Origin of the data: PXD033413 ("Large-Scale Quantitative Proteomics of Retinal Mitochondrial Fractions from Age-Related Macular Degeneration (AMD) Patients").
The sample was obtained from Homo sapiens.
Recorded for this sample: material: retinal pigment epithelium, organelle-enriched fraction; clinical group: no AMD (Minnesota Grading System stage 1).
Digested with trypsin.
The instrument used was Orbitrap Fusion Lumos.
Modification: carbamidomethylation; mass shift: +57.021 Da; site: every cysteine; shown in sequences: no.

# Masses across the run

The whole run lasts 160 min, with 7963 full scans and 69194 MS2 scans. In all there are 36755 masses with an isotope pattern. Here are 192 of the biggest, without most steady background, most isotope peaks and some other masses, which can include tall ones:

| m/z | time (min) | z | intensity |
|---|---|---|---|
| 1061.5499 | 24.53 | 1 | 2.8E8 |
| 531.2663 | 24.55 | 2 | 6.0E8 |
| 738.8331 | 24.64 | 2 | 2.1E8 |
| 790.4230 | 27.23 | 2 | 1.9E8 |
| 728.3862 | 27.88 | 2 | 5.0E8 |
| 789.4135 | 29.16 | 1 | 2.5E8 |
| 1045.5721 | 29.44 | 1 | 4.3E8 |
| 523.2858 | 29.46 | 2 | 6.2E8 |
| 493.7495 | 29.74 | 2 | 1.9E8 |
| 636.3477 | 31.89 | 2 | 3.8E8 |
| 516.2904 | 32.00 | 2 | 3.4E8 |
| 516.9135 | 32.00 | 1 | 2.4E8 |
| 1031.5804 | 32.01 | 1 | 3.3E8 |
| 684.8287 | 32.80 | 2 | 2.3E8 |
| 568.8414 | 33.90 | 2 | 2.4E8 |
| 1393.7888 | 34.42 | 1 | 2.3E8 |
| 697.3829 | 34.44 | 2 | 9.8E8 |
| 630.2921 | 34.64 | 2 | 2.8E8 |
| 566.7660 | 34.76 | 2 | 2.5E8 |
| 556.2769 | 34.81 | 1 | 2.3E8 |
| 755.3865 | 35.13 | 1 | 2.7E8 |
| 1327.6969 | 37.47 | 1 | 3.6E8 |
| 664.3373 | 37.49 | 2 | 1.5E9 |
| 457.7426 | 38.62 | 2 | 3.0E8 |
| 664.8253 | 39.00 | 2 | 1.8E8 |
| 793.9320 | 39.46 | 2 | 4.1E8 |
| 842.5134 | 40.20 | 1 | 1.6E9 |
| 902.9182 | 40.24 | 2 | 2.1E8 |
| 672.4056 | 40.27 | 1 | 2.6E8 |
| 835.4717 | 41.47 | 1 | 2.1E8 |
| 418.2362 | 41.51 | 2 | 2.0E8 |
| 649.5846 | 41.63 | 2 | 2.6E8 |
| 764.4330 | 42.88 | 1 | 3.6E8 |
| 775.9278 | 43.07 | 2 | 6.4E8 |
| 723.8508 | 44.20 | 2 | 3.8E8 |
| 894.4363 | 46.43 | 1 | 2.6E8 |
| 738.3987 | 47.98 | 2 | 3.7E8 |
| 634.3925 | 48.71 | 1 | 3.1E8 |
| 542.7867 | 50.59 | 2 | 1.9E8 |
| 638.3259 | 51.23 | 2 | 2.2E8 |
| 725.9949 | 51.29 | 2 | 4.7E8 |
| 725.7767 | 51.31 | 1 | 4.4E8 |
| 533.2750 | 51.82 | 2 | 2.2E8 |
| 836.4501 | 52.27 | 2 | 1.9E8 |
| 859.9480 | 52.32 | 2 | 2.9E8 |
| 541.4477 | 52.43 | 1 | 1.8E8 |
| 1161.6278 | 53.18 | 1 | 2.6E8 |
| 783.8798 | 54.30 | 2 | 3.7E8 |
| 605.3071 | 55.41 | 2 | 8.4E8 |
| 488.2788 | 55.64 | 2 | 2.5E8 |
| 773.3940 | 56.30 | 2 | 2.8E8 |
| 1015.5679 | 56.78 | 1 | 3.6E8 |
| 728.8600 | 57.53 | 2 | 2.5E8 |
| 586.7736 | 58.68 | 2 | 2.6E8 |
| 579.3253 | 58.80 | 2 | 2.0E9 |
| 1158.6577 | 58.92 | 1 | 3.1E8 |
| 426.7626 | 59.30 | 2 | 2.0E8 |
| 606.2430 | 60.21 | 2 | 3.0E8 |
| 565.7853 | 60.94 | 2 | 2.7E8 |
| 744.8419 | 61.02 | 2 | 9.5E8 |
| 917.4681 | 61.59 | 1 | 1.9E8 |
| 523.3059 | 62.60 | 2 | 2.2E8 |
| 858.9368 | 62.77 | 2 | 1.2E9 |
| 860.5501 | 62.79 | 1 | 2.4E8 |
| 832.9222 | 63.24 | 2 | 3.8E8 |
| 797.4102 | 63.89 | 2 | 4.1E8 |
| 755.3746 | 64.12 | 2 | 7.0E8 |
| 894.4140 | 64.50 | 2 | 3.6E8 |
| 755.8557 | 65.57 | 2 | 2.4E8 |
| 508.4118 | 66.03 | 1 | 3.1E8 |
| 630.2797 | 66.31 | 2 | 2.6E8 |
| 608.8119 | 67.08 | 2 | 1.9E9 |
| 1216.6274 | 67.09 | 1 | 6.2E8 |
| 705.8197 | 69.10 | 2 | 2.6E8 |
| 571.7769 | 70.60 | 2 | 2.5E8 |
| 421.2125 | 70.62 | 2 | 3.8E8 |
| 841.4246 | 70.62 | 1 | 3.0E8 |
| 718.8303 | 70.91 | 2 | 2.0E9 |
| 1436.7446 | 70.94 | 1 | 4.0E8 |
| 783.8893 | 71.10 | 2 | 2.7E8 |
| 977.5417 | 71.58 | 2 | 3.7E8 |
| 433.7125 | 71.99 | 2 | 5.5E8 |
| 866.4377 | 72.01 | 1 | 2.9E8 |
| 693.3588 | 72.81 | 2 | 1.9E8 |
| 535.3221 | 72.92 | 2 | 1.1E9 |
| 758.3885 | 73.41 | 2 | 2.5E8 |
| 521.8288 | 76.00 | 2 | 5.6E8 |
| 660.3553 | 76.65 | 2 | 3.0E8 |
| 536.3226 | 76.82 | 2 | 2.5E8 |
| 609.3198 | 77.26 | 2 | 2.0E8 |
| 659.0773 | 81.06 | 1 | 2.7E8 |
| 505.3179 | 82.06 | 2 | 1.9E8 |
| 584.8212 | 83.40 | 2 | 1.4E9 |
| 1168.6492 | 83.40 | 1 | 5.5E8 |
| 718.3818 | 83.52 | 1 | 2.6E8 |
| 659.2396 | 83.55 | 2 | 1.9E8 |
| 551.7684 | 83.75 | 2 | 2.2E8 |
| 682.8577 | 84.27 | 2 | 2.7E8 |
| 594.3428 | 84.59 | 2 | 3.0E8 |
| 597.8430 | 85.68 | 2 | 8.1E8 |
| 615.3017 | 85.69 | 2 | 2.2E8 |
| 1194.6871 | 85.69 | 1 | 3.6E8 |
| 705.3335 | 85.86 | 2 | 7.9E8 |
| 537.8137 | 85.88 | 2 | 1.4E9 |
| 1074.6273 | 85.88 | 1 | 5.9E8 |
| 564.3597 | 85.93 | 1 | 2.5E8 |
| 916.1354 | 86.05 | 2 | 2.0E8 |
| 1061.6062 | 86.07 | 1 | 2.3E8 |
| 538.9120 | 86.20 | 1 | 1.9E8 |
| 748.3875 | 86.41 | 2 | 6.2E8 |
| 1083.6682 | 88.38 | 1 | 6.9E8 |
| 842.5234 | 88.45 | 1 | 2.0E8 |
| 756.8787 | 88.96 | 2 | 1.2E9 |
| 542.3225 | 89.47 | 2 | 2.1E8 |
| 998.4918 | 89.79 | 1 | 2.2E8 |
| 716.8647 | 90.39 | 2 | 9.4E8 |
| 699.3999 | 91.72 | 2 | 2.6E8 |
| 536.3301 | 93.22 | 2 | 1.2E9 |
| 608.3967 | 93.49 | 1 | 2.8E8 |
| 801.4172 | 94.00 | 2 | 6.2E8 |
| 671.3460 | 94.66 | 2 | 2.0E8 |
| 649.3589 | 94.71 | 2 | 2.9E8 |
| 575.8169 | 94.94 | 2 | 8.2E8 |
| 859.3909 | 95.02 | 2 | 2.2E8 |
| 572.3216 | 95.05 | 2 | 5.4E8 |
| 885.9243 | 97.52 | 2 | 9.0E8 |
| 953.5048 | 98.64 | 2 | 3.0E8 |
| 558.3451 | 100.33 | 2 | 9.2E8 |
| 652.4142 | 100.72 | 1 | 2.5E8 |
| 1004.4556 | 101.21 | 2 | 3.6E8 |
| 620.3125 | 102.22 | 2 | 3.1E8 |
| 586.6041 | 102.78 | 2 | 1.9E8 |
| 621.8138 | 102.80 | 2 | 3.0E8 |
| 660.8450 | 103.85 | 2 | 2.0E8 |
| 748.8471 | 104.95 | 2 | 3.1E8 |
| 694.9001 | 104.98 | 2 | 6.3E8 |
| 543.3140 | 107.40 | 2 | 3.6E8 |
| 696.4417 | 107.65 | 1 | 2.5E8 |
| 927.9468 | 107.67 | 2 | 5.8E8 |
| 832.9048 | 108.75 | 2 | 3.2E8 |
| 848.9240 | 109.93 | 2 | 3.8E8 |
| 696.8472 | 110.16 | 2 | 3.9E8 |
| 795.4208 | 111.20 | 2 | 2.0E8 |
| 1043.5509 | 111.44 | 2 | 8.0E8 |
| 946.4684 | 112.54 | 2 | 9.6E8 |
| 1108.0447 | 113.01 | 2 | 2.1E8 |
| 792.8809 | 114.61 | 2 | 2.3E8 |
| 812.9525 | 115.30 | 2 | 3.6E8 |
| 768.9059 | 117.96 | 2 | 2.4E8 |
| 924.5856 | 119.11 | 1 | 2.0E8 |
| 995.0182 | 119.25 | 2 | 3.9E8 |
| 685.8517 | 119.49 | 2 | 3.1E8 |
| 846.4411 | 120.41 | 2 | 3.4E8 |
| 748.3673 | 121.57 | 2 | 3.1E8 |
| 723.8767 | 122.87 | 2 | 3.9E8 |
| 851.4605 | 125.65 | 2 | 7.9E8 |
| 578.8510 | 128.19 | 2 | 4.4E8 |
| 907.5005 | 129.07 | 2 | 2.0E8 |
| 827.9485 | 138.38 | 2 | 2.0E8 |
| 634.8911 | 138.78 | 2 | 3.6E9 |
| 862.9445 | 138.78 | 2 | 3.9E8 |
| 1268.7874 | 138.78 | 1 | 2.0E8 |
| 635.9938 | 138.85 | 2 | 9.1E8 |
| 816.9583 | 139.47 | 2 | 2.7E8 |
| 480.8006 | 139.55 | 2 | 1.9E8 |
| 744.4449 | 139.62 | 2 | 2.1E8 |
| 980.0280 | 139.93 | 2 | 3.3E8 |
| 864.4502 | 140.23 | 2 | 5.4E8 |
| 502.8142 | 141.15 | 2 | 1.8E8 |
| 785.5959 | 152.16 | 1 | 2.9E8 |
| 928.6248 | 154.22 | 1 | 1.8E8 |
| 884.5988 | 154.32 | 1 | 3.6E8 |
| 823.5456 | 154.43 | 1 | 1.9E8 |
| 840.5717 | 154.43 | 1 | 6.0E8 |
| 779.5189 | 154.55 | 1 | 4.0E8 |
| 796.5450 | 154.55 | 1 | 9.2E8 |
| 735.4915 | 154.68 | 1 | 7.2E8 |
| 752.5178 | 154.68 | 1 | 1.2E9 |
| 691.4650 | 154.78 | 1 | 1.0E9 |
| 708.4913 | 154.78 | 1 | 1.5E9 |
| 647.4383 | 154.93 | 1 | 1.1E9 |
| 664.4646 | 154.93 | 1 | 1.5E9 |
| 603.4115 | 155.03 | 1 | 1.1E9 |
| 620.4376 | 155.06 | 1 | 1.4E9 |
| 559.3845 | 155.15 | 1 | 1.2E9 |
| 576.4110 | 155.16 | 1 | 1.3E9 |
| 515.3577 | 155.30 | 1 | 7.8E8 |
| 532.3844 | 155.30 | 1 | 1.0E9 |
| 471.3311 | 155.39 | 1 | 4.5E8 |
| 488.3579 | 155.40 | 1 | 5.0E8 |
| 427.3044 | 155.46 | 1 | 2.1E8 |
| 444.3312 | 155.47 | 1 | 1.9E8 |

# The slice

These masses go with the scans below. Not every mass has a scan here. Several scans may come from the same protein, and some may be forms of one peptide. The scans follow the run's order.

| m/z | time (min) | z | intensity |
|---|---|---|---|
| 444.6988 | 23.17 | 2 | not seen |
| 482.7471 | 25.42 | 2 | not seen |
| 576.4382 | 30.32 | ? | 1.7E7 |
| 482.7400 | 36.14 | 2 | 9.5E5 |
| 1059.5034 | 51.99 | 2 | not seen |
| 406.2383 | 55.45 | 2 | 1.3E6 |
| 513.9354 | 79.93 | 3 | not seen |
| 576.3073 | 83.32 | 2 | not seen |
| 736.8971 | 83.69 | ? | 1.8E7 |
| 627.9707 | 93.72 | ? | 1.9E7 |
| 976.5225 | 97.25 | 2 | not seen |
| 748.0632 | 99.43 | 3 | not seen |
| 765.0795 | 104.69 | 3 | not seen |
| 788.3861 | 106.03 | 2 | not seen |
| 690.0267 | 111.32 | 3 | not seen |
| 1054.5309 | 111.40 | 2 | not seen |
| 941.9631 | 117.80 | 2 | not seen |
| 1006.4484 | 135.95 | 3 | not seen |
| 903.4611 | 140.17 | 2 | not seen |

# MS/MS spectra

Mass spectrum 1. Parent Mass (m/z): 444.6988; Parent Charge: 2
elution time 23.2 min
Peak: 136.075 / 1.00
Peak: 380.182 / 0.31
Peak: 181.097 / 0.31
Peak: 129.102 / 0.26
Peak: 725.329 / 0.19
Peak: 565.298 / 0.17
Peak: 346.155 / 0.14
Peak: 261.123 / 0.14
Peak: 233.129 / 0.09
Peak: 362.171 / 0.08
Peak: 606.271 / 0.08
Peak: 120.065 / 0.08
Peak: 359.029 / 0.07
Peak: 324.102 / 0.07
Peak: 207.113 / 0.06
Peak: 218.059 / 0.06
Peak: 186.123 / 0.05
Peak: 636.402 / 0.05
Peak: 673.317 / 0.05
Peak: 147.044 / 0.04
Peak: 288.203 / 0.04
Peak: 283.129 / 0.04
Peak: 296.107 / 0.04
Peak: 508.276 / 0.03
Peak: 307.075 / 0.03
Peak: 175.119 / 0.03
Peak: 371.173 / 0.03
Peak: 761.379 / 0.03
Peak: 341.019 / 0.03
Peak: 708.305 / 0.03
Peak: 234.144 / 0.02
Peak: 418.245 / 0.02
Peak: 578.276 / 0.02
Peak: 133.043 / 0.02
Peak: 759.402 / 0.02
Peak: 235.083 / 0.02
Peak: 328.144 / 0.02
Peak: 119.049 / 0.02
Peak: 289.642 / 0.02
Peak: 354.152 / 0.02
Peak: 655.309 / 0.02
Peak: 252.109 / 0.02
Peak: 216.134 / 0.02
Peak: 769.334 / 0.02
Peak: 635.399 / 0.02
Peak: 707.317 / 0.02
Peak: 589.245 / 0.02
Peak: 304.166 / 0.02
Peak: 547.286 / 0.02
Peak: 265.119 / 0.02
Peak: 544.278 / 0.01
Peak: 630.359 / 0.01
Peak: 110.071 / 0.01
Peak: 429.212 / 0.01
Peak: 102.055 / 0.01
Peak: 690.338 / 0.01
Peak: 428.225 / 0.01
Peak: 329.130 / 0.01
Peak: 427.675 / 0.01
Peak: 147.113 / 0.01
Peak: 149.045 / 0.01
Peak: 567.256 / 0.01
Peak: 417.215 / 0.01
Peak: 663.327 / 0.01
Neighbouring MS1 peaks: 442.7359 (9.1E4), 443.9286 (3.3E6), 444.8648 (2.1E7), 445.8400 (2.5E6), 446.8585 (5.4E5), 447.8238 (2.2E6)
Best hit: YCGKPYT
Match confidence: 99%
Could also be: none
What each peak is:
y1-H2O+: 102.055
y1+: 120.065
imm C(cam): 133.043
imm Y: 136.075
int(GK): 186.123
int(CG): 218.059
int(PY-CO): 233.129
int(PY): 261.123
y2-H2O+: 265.119
y2+: 283.129
a2+: 296.107
b2+: 324.102
int(CGK): 346.155
y3-H2O+: 362.171
y3+: 380.182
y4+: 508.276
y5-H2O+: 547.286
y5+: 565.298
a5+: 578.276
b5-NH3+: 589.245
b5+: 606.271
y6-H2O+: 707.317
y6-NH3+: 708.305
y6+: 725.329
b6+: 769.334

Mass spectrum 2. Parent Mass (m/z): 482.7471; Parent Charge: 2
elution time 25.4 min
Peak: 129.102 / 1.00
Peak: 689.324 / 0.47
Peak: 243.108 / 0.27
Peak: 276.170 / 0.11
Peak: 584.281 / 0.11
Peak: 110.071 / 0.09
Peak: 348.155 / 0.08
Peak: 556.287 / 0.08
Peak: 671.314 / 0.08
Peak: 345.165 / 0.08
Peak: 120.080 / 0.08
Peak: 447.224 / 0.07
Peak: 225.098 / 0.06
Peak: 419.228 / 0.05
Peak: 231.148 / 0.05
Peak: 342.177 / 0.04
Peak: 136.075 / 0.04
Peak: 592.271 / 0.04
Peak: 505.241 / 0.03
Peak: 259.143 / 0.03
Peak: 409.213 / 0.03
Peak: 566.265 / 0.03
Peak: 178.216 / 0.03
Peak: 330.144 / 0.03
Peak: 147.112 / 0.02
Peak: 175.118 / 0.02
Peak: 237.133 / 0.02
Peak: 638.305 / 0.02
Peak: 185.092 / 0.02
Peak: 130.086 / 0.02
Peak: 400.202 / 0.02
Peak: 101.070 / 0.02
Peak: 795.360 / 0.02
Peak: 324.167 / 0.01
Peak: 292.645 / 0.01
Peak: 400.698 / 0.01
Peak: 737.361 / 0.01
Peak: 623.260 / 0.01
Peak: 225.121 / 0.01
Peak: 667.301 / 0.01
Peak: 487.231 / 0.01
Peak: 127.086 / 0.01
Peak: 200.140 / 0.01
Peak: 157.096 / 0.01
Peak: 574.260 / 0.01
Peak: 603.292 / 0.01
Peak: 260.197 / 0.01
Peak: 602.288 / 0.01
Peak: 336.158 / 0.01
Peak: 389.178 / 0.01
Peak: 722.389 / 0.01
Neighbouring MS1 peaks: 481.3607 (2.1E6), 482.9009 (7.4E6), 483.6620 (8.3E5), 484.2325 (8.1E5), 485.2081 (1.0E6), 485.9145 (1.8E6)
Best hit: FKPSYVHS
Match confidence: 99%
Could also be: none
What each peak is:
imm H: 110.071
imm F: 120.080
imm Y: 136.075
int(PS-CO): 157.096
int(PS): 185.092
y2-H2O+: 225.098
int(VH): 237.133
y2+: 243.108
b2-NH3+: 259.143
b2+: 276.170
y3-H2O+: 324.167
int(PSY-H2O): 330.144
y6-H2O++: 336.158
y3+: 342.177
y6++: 345.165
int(PSY): 348.155
y7-NH3++: 400.698
y7++: 409.213
int(PSYV): 447.224
y4-H2O+: 487.231
y4+: 505.241
y5-H2O+: 574.260
int(PSYVH): 584.281
y5+: 592.271
y6-H2O+: 671.314
y6+: 689.324
b6+: 722.389

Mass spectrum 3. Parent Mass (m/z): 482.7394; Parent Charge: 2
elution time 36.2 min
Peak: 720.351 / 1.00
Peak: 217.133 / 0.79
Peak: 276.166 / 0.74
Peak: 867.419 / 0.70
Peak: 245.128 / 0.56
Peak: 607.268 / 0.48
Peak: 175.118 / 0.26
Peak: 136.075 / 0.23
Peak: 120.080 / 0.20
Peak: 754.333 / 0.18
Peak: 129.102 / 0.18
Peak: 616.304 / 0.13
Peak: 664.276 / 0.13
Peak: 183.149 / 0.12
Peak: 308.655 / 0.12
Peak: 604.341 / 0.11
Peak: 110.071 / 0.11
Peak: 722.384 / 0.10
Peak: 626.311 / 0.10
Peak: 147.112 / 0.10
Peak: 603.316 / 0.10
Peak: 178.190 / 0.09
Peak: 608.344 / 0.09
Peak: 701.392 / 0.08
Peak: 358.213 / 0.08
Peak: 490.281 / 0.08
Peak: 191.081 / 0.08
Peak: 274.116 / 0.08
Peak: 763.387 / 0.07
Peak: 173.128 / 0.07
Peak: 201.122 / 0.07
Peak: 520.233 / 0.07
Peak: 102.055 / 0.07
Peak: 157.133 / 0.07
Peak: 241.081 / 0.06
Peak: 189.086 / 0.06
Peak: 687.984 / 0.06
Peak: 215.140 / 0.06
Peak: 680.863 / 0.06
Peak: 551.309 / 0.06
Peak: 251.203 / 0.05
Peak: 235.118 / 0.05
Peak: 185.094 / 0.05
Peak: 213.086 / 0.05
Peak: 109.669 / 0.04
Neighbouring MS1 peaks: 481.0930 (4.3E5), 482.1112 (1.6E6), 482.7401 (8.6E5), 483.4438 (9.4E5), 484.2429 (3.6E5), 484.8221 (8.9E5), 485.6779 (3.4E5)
Best hit: PFLSEDTR
Match confidence: 99%
Could also be: none
What each peak is:
imm E: 102.055
imm F: 120.080
int(LS-CO): 173.128
y1+: 175.118
int(LS): 201.122
a2+: 217.133
b2+: 245.128
y2+: 276.166
b3+: 358.213
y4+: 520.233
y5+: 607.268
y6+: 720.351
y7+: 867.419

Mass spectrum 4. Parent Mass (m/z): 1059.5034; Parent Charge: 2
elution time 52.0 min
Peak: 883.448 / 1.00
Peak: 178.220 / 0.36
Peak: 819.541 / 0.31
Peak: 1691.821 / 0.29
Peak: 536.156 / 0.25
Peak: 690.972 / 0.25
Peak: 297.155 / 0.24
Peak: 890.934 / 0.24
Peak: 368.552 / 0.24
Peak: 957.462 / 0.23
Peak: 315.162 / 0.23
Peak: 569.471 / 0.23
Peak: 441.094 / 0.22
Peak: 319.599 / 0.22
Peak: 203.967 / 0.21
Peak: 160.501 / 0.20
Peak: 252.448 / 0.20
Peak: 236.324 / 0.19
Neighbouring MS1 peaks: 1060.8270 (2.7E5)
Best hit: AATAIMCDLCKPPPQESTK
Match confidence: 60%
Could also be: none
What each peak is:
b4-H2O+: 297.155
b4+: 315.162
y8+: 883.448

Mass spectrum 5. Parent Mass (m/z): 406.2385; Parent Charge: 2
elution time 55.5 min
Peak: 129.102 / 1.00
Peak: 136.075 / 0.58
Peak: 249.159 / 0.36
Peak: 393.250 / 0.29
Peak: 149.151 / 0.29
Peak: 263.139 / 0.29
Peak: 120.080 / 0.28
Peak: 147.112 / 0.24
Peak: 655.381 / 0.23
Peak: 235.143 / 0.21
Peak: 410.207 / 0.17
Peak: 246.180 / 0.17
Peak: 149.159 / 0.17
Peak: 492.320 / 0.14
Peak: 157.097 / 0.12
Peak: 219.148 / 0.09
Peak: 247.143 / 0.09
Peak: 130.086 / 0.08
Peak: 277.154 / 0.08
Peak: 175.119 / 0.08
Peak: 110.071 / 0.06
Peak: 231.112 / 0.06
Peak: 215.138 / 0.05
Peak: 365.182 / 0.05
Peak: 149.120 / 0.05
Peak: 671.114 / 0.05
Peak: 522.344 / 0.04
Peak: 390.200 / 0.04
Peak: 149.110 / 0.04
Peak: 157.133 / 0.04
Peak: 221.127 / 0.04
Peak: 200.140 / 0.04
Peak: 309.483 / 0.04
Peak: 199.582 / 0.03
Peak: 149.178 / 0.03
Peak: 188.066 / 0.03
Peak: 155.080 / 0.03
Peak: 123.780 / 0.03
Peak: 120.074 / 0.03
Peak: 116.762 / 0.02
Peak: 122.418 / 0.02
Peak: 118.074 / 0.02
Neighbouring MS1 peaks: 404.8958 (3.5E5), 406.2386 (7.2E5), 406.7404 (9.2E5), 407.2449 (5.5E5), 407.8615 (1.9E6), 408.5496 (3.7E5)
Best hit: GVYVFVK
Match confidence: 99%
Could also be: none
What each peak is:
imm F: 120.080
a2+: 129.102
y1-NH3+: 130.086
imm Y: 136.075
y1+: 147.112
b2+: 157.097
int(VF-CO): 219.148
int(VY-CO): 235.143
y2+: 246.180
int(VF): 247.143
int(VY): 263.139
y3+: 393.250
int(YVF): 410.207
y4+: 492.320
y5+: 655.381

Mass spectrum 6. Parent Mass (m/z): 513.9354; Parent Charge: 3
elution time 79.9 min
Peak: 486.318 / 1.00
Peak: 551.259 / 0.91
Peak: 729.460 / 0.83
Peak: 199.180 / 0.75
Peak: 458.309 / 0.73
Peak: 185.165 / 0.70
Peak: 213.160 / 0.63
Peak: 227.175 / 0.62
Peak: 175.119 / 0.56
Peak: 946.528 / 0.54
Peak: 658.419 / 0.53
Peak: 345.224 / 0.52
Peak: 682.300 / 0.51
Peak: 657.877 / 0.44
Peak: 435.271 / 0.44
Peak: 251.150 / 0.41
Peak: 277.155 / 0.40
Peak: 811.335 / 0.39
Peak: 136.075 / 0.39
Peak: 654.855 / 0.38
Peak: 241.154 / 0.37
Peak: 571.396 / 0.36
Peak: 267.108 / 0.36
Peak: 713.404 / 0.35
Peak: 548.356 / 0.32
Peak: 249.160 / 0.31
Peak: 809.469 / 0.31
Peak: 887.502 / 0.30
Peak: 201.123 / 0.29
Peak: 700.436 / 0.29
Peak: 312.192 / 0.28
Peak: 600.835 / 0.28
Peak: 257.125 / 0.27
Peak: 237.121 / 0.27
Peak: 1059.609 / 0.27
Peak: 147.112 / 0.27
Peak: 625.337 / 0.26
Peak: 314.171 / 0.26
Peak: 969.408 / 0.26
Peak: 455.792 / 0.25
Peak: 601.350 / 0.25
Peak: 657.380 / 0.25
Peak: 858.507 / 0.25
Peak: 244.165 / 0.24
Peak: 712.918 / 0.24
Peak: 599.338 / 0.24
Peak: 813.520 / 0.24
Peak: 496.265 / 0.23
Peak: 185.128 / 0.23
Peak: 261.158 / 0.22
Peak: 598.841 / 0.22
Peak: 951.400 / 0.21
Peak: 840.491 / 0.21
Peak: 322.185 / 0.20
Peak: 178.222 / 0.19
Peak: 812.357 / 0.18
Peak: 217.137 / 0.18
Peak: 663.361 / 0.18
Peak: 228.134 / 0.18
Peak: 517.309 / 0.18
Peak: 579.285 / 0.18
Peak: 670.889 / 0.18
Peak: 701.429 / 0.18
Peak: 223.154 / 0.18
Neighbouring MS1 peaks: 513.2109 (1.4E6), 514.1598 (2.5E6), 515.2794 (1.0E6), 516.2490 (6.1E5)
Best hit: HLGDQMEASLLAVR
Match confidence: 99%
Could also be: none
What each peak is:
y1+: 175.119
a2+: 223.154
b2+: 251.150
y3+: 345.224
y4+: 458.309
b5+: 551.259
y5+: 571.396
y6+: 658.419
b6+: 682.300
y7+: 729.460
b7+: 811.335
y8-H2O+: 840.491
y8+: 858.507
b9-H2O+: 951.400
b9+: 969.408
Probably co-isolated: LVEHLHNFILFR (3+, m/z 513.29): b2+ 213.160, y2+ 322.185, y3+ 435.271, y4+ 548.356, y6+ 809.469, y7+ 946.528, y8+ 1059.609

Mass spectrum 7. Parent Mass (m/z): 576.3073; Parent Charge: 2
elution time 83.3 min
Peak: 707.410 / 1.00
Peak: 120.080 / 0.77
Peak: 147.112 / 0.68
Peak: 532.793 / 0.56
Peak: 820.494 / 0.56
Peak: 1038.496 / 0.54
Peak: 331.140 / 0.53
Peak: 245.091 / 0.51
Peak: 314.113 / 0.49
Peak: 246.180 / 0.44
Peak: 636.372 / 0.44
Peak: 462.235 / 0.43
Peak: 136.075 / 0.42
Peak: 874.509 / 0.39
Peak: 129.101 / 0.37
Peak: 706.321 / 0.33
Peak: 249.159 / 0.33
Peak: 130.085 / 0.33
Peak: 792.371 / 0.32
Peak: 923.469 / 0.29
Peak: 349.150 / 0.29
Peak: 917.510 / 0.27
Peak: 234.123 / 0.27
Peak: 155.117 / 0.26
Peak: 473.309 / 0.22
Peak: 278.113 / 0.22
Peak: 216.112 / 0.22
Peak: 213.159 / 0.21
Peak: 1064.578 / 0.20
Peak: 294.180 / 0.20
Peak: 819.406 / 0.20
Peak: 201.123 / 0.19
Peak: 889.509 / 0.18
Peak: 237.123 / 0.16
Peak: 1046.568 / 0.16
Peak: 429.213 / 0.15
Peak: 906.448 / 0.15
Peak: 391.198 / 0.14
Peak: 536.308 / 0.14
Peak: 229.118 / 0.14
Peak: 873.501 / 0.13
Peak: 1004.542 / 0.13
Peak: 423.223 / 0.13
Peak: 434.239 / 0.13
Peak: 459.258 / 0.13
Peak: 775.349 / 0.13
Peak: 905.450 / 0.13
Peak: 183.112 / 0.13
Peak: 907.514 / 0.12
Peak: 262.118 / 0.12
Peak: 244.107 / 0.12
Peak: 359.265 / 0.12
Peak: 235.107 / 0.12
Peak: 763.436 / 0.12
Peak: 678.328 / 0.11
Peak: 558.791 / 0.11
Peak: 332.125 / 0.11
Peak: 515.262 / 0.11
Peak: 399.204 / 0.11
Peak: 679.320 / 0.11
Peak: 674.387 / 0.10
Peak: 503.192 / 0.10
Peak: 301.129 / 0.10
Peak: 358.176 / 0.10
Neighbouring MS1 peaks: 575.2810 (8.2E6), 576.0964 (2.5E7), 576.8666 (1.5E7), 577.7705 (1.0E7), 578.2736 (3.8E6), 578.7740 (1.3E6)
Best hit: N(-17.03)FSIAYNIVK
Match confidence: 75%
Could also be: none
What each peak is:
imm F: 120.080
y1-H2O+: 129.101
y1-NH3+: 130.085
imm Y: 136.075
y1+: 147.112
int(SI-H2O): 183.112
int(SI): 201.123
int(IV): 213.159
int(FS): 235.107
b2+: 245.091
y2+: 246.180
int(YN): 278.113
b3-H2O+: 314.113
b3+: 332.125
int(AYN): 349.150
y3+: 359.265
int(YNI): 391.198
int(IAYN): 462.235
y4+: 473.309
y5+: 636.372
b6+: 679.320
y6+: 707.410
b7-H2O+: 775.349
y7+: 820.494
y8-H2O+: 889.509
b8+: 906.448
y8+: 907.514

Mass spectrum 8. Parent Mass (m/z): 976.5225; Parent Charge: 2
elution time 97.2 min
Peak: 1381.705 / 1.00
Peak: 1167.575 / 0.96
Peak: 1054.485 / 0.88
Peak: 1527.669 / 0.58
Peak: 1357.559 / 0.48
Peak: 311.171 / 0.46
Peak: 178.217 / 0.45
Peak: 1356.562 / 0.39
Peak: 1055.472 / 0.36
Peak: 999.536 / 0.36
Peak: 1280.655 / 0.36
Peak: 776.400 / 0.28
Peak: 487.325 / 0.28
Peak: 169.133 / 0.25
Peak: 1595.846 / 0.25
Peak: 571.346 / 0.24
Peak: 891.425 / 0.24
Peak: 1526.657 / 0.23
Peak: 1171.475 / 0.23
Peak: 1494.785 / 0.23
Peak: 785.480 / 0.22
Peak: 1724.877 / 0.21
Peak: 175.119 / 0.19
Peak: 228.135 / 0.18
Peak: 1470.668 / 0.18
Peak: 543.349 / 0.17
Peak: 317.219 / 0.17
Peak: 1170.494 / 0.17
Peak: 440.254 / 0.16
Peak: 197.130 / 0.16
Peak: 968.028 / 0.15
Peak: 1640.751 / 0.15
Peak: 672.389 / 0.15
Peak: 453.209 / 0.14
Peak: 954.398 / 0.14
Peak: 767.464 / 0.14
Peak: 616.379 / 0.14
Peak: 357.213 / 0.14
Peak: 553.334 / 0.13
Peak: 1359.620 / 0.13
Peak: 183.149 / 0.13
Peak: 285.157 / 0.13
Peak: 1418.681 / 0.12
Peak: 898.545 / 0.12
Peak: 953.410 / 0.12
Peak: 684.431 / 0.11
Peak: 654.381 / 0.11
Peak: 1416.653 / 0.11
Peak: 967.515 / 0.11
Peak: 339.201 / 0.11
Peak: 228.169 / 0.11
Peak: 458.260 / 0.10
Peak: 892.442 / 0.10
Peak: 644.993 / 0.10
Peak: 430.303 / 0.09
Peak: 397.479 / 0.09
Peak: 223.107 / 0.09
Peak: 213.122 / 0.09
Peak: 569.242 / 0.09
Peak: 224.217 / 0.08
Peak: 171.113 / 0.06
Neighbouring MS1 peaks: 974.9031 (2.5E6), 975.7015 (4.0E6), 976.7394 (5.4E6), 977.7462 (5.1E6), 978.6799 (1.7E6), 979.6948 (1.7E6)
Best hit: KVETITIIYDCEGLGLK
Match confidence: 99%
Could also be: none
What each peak is:
int(GL): 171.113
int(GLG): 228.135
b2+: 228.169
y3+: 317.219
b3-H2O+: 339.201
b3+: 357.213
y4+: 430.303
b4-H2O+: 440.254
b4+: 458.260
y5+: 487.325
a5+: 543.349
b5-H2O+: 553.334
b5+: 571.346
b6-H2O+: 654.381
b6+: 672.389
b7-H2O+: 767.464
y7+: 776.400
b7+: 785.480
y8+: 891.425
p-H2O++: 967.515
y9+: 1054.485
y10+: 1167.575
y11+: 1280.655
y12+: 1381.705
y13+: 1494.785
y14+: 1595.846
y15+: 1724.877

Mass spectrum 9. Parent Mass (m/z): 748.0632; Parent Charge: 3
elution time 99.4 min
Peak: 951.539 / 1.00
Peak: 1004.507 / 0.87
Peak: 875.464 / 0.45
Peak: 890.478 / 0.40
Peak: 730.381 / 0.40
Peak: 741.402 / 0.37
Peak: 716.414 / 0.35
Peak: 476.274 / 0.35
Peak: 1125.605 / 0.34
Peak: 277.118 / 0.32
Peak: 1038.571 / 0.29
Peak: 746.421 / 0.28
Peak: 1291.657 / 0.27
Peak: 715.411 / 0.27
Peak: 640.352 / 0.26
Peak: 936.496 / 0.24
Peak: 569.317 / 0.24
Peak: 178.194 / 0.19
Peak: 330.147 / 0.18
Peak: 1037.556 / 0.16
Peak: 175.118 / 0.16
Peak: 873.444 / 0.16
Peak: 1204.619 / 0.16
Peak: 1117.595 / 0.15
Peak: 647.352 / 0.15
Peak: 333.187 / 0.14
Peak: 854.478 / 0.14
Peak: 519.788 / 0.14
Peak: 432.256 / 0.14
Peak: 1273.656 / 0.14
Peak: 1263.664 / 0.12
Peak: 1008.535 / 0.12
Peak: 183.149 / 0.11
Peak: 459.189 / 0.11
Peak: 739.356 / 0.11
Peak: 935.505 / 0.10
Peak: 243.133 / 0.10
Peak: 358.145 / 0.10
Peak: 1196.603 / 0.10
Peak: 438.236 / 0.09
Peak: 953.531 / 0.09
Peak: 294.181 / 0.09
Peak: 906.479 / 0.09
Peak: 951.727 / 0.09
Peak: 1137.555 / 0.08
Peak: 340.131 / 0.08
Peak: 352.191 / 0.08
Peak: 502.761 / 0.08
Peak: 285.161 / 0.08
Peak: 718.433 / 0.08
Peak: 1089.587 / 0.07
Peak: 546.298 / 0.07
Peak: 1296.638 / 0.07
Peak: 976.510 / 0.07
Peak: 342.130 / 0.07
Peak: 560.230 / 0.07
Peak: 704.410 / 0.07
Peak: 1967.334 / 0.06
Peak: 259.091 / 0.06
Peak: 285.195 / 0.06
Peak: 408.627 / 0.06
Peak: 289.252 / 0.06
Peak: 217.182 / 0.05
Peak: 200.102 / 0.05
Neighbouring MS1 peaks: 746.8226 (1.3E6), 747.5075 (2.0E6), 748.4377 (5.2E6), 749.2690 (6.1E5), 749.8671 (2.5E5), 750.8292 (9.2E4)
Best hit: (+27.99)-KLFETVEELSSPLTAHVTGR
Match confidence: 45%
Could also be: KLFET(+27.99)VEELSSPLTAHVTGR - 20%
What each peak is under the best match:
y1+: 175.118
int(EL): 243.133
int(EE): 259.091
int(FE): 277.118
y5++: 285.161
y3+: 333.187
y4+: 432.256
b7++: 438.236
y9++: 476.274
y10++: 519.788
b4+: 546.298
y5+: 569.317
y6+: 640.352
b5+: 647.352
y7+: 741.402
b6+: 746.421
y8+: 854.478
b7+: 875.464
y9+: 951.539
b8+: 1004.507
y10+: 1038.571
a9+: 1089.587
b9+: 1117.595
y11+: 1125.605
b10+: 1204.619
b11-H2O+: 1273.656
b11+: 1291.657

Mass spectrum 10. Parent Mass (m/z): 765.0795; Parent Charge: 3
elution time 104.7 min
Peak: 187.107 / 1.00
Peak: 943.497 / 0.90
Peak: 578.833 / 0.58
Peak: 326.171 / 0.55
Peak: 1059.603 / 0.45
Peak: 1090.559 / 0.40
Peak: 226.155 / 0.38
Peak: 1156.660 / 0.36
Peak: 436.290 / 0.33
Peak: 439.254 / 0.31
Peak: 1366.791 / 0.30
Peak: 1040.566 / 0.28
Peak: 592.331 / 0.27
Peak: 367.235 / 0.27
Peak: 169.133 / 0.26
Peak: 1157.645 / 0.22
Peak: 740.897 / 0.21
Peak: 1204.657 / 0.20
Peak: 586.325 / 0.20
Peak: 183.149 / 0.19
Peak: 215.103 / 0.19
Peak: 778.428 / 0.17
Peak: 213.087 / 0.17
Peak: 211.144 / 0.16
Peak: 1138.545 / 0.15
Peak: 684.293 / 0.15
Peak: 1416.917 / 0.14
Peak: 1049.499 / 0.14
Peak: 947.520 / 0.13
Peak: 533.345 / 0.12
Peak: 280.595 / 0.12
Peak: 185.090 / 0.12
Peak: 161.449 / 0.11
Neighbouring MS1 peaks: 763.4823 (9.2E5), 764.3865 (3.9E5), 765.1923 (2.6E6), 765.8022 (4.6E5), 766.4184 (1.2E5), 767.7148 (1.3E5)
Best hit: DVEGDSVPKPLPPALSVISSASK
Match confidence: 90%
Could also be: none
What each peak is:
a2+: 187.107
b2+: 215.103
int(PKPL): 436.290
int(PKPLP): 533.345
y12++: 578.833
y6+: 592.331
y8+: 778.428
y11+: 1059.603
y12+: 1156.660
y14+: 1366.791

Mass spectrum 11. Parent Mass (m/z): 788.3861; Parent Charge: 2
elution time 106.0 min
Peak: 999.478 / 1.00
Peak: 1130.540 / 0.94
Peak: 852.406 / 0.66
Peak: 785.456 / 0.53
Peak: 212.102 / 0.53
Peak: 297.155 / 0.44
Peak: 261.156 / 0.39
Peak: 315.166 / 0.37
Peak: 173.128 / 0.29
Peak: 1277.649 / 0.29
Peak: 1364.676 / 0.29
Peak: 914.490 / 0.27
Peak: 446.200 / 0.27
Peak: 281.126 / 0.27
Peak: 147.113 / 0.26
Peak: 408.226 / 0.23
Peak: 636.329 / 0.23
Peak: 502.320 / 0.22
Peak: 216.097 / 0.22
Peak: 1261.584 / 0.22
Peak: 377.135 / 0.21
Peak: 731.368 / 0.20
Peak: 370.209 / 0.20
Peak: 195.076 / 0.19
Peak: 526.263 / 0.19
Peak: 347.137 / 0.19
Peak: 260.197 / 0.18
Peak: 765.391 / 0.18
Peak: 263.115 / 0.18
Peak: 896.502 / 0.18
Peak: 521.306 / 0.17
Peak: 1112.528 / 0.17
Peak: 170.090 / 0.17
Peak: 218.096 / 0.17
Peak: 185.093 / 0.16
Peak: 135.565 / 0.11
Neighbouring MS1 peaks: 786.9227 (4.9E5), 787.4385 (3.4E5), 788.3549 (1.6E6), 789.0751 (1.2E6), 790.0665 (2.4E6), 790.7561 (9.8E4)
Best hit: NPSFSEEPWLEIK
Match confidence: 99%
Could also be: none
What each peak is:
y1+: 147.113
b2-NH3+: 195.076
b2+: 212.102
y2+: 260.197
b3-H2O+: 281.126
b4+: 446.200
y4+: 502.320
int(EPWL): 526.263
y12++: 731.368
y6+: 785.456
y7+: 914.490
y10+: 1277.649
y11+: 1364.676
Probably co-isolated: VTNMMFSEDLFNK (2+, m/z 788.36): y2+ 261.156, b3+ 315.166, y3+ 408.226, y4+ 521.306, y7+ 852.406, y8+ 999.478

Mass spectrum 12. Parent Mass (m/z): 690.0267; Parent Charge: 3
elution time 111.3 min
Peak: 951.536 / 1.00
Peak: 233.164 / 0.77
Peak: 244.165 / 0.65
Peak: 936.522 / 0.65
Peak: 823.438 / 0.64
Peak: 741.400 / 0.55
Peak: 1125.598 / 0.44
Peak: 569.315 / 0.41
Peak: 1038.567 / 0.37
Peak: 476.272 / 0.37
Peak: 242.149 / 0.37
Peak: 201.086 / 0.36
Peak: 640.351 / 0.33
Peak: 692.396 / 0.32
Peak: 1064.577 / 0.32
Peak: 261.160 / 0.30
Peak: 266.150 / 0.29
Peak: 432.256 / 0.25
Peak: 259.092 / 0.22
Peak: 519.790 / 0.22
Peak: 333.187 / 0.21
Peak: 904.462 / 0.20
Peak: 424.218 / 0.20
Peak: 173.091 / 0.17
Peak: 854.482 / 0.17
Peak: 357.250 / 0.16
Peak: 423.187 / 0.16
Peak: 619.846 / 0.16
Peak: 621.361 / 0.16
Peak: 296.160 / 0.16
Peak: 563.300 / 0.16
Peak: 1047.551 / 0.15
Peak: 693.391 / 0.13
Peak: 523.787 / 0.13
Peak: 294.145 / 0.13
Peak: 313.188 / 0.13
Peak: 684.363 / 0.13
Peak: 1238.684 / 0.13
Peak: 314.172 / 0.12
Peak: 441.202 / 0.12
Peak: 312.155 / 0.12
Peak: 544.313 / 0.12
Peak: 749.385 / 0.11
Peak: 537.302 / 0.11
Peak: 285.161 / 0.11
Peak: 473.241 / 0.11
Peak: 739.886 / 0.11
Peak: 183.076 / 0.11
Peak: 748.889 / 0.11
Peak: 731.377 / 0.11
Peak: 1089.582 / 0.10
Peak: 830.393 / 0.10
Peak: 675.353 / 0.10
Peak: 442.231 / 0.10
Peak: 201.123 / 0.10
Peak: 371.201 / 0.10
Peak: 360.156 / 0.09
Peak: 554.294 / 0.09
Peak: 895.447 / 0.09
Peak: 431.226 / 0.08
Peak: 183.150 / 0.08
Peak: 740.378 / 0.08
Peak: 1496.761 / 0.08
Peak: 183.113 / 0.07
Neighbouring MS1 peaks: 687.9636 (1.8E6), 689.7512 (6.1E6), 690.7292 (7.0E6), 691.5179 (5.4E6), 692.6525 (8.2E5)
Best hit: LFET(-18.01)VEELSSPLTAHVTGR
Match confidence: 60%
Could also be: LFE(-18.01)TVEELSSPLTAHVTGR - 25%
What each peak is under the best match:
int(TA): 173.091
int(T(-18.01)V): 183.113
int(LS): 201.123
a2+: 233.164
int(EE): 259.092
b2+: 261.160
y5++: 285.161
int(ET(-18.01)V-H2O): 294.145
int(ET(-18.01)V): 312.155
y3+: 333.187
int(FET(-18.01)): 360.156
y7++: 371.201
y4+: 432.256
b4+: 473.241
y9++: 476.272
y10++: 519.790
b5-H2O+: 554.294
y11++: 563.300
y5+: 569.315
y12++: 619.846
y6+: 640.351
y13++: 684.363
y14-H2O++: 739.886
y14-NH3++: 740.378
y7+: 741.400
y14++: 748.889
y14++ M+1: 749.385
b7+: 830.393
y8+: 854.482
y17++: 904.462
y9+: 951.536
y10+: 1038.567
y11+: 1125.598
y12+: 1238.684
y14+: 1496.761

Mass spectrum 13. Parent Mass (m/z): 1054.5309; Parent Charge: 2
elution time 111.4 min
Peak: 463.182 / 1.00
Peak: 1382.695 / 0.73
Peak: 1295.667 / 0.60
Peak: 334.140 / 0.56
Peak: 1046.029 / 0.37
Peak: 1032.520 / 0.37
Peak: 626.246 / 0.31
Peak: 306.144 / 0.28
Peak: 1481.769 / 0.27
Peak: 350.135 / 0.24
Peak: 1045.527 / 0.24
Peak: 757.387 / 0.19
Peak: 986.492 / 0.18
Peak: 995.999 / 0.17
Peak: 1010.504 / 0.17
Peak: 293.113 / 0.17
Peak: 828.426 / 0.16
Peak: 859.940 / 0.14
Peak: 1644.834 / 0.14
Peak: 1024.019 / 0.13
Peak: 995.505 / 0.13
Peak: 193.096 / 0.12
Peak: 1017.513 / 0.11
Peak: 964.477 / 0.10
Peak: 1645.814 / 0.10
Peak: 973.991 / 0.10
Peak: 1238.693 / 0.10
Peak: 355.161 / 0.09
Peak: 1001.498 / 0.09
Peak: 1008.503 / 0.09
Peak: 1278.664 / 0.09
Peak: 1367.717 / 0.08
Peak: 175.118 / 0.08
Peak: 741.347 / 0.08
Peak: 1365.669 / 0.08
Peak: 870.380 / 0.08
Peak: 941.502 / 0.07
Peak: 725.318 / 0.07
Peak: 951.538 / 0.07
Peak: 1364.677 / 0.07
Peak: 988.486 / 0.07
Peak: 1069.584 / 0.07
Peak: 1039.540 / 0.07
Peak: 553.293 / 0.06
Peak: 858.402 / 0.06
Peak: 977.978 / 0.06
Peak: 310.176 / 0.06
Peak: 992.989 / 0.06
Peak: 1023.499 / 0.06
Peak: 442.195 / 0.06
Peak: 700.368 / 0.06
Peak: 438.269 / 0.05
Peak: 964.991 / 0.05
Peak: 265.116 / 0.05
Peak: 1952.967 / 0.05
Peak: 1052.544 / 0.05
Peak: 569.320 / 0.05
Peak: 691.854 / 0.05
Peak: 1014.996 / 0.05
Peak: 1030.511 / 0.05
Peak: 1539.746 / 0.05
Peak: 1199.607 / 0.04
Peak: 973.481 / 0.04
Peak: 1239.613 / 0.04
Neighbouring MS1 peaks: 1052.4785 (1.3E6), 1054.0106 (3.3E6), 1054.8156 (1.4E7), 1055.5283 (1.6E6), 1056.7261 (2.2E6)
Best hit: no confident match

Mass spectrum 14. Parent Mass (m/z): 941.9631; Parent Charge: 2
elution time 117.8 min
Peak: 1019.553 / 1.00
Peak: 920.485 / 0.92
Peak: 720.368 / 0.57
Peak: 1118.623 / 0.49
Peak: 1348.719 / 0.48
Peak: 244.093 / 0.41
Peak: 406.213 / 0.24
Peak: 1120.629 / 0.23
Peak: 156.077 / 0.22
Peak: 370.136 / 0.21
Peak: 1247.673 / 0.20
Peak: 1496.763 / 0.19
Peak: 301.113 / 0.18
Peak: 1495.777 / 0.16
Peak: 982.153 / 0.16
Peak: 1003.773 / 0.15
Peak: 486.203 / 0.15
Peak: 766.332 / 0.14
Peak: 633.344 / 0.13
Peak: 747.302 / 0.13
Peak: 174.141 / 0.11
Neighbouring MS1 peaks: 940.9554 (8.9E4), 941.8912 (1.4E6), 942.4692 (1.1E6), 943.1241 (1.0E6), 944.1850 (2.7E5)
Best hit: DQGSFTEVVSISNLGMAK
Match confidence: 99%
Could also be: none
What each peak is:
b2+: 244.093
b3+: 301.113
b4-H2O+: 370.136
y4+: 406.213
y6+: 633.344
y7+: 720.368
b7-H2O+: 747.302
y9+: 920.485
y10+: 1019.553
y11+: 1118.623
y12+: 1247.673
y13+: 1348.719
y14+: 1495.777

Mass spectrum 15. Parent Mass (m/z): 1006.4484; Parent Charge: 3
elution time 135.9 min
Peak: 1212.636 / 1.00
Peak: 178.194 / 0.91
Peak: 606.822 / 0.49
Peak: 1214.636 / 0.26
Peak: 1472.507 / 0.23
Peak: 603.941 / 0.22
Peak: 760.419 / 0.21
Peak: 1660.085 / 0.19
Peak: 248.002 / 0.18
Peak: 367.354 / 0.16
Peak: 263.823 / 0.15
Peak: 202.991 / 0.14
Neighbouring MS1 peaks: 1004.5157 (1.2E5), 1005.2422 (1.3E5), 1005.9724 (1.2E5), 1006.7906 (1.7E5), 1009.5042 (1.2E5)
Best hit: CSVCKMVIYCDQTCQKTHWFTHK
Match confidence: 60%
Could also be: none
What each peak is:
y9++: 606.822
y9+: 1212.636

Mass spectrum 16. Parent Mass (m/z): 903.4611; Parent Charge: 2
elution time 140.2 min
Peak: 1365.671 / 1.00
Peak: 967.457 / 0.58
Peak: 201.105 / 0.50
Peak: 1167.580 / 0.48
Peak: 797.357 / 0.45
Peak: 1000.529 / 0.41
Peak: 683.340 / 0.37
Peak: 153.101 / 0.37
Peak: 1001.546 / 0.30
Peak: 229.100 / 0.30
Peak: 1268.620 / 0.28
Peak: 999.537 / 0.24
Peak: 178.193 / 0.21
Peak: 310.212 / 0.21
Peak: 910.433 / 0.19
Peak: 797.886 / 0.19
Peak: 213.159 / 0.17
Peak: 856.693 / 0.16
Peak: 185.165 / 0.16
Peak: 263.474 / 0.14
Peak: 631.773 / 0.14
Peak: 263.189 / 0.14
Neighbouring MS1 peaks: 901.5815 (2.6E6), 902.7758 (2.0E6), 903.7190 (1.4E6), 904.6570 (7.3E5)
Best hit: VLPMPTSIGIFLDCDK
Match confidence: 99%
Could also be: none
What each peak is:
a2+: 185.165
int(PM-CO): 201.105
b2+: 213.159
int(PM): 229.100
b3+: 310.212
y12++: 683.340
y6+: 797.357
y7+: 910.433
y8+: 967.457
y10+: 1167.580
y11+: 1268.620
y12+: 1365.671

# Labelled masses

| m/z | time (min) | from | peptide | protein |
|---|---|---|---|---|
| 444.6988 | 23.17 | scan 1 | YCGKPYT | RPE65 |
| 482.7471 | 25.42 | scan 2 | FKPSYVHS | RPE65 |
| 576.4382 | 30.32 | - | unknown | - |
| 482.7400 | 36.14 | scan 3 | PFLSEDTR | SEC14L2 (or a close relative) |
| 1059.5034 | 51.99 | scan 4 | AATAIMCDLCKPPPQESTK (uncertain) | TRIM36, if the peptide is right |
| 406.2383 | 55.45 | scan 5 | GVYVFVK | APOOL |
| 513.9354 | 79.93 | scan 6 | HLGDQMEASLLAVR | FYCO1 |
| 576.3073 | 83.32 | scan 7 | N(-17.03)FSIAYNIVK (uncertain) | RPE65, if the peptide is right |
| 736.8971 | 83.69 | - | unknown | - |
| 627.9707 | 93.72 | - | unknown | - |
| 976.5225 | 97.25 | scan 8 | KVETITIIYDCEGLGLK | SEC14L2 |
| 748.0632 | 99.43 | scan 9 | (+27.99)-KLFETVEELSSPLTAHVTGR (only a guess) | RPE65, if the peptide is right |
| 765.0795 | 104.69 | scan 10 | DVEGDSVPKPLPPALSVISSASK | HEATR5A |
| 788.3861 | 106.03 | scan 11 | NPSFSEEPWLEIK | SYNE2 |
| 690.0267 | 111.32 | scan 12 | LFET(-18.01)VEELSSPLTAHVTGR (site uncertain) | RPE65 |
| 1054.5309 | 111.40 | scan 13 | unknown | - |
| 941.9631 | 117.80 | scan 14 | DQGSFTEVVSISNLGMAK | IGF2R |
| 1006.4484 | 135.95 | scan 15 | CSVCKMVIYCDQTCQKTHWFTHK (uncertain) | ANKMY2, if the peptide is right |
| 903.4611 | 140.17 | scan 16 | VLPMPTSIGIFLDCDK | TRIM36 |

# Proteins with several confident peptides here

- Scans 1, 2 and 12: 3 peptides of Retinoid isomerohydrolase (RPE65, Q16518). These scans cover residues 15-33, 235-242 and 426-432 of its 533 residues. Scans 7 and 9 may belong here too.
- Scans 3 and 8: 2 peptides of SEC14-like protein 2 (SEC14L2, O76054). These scans cover residues 145-161 and 207-214 of its 403 residues. 1 of the peptides could also come from a close relative.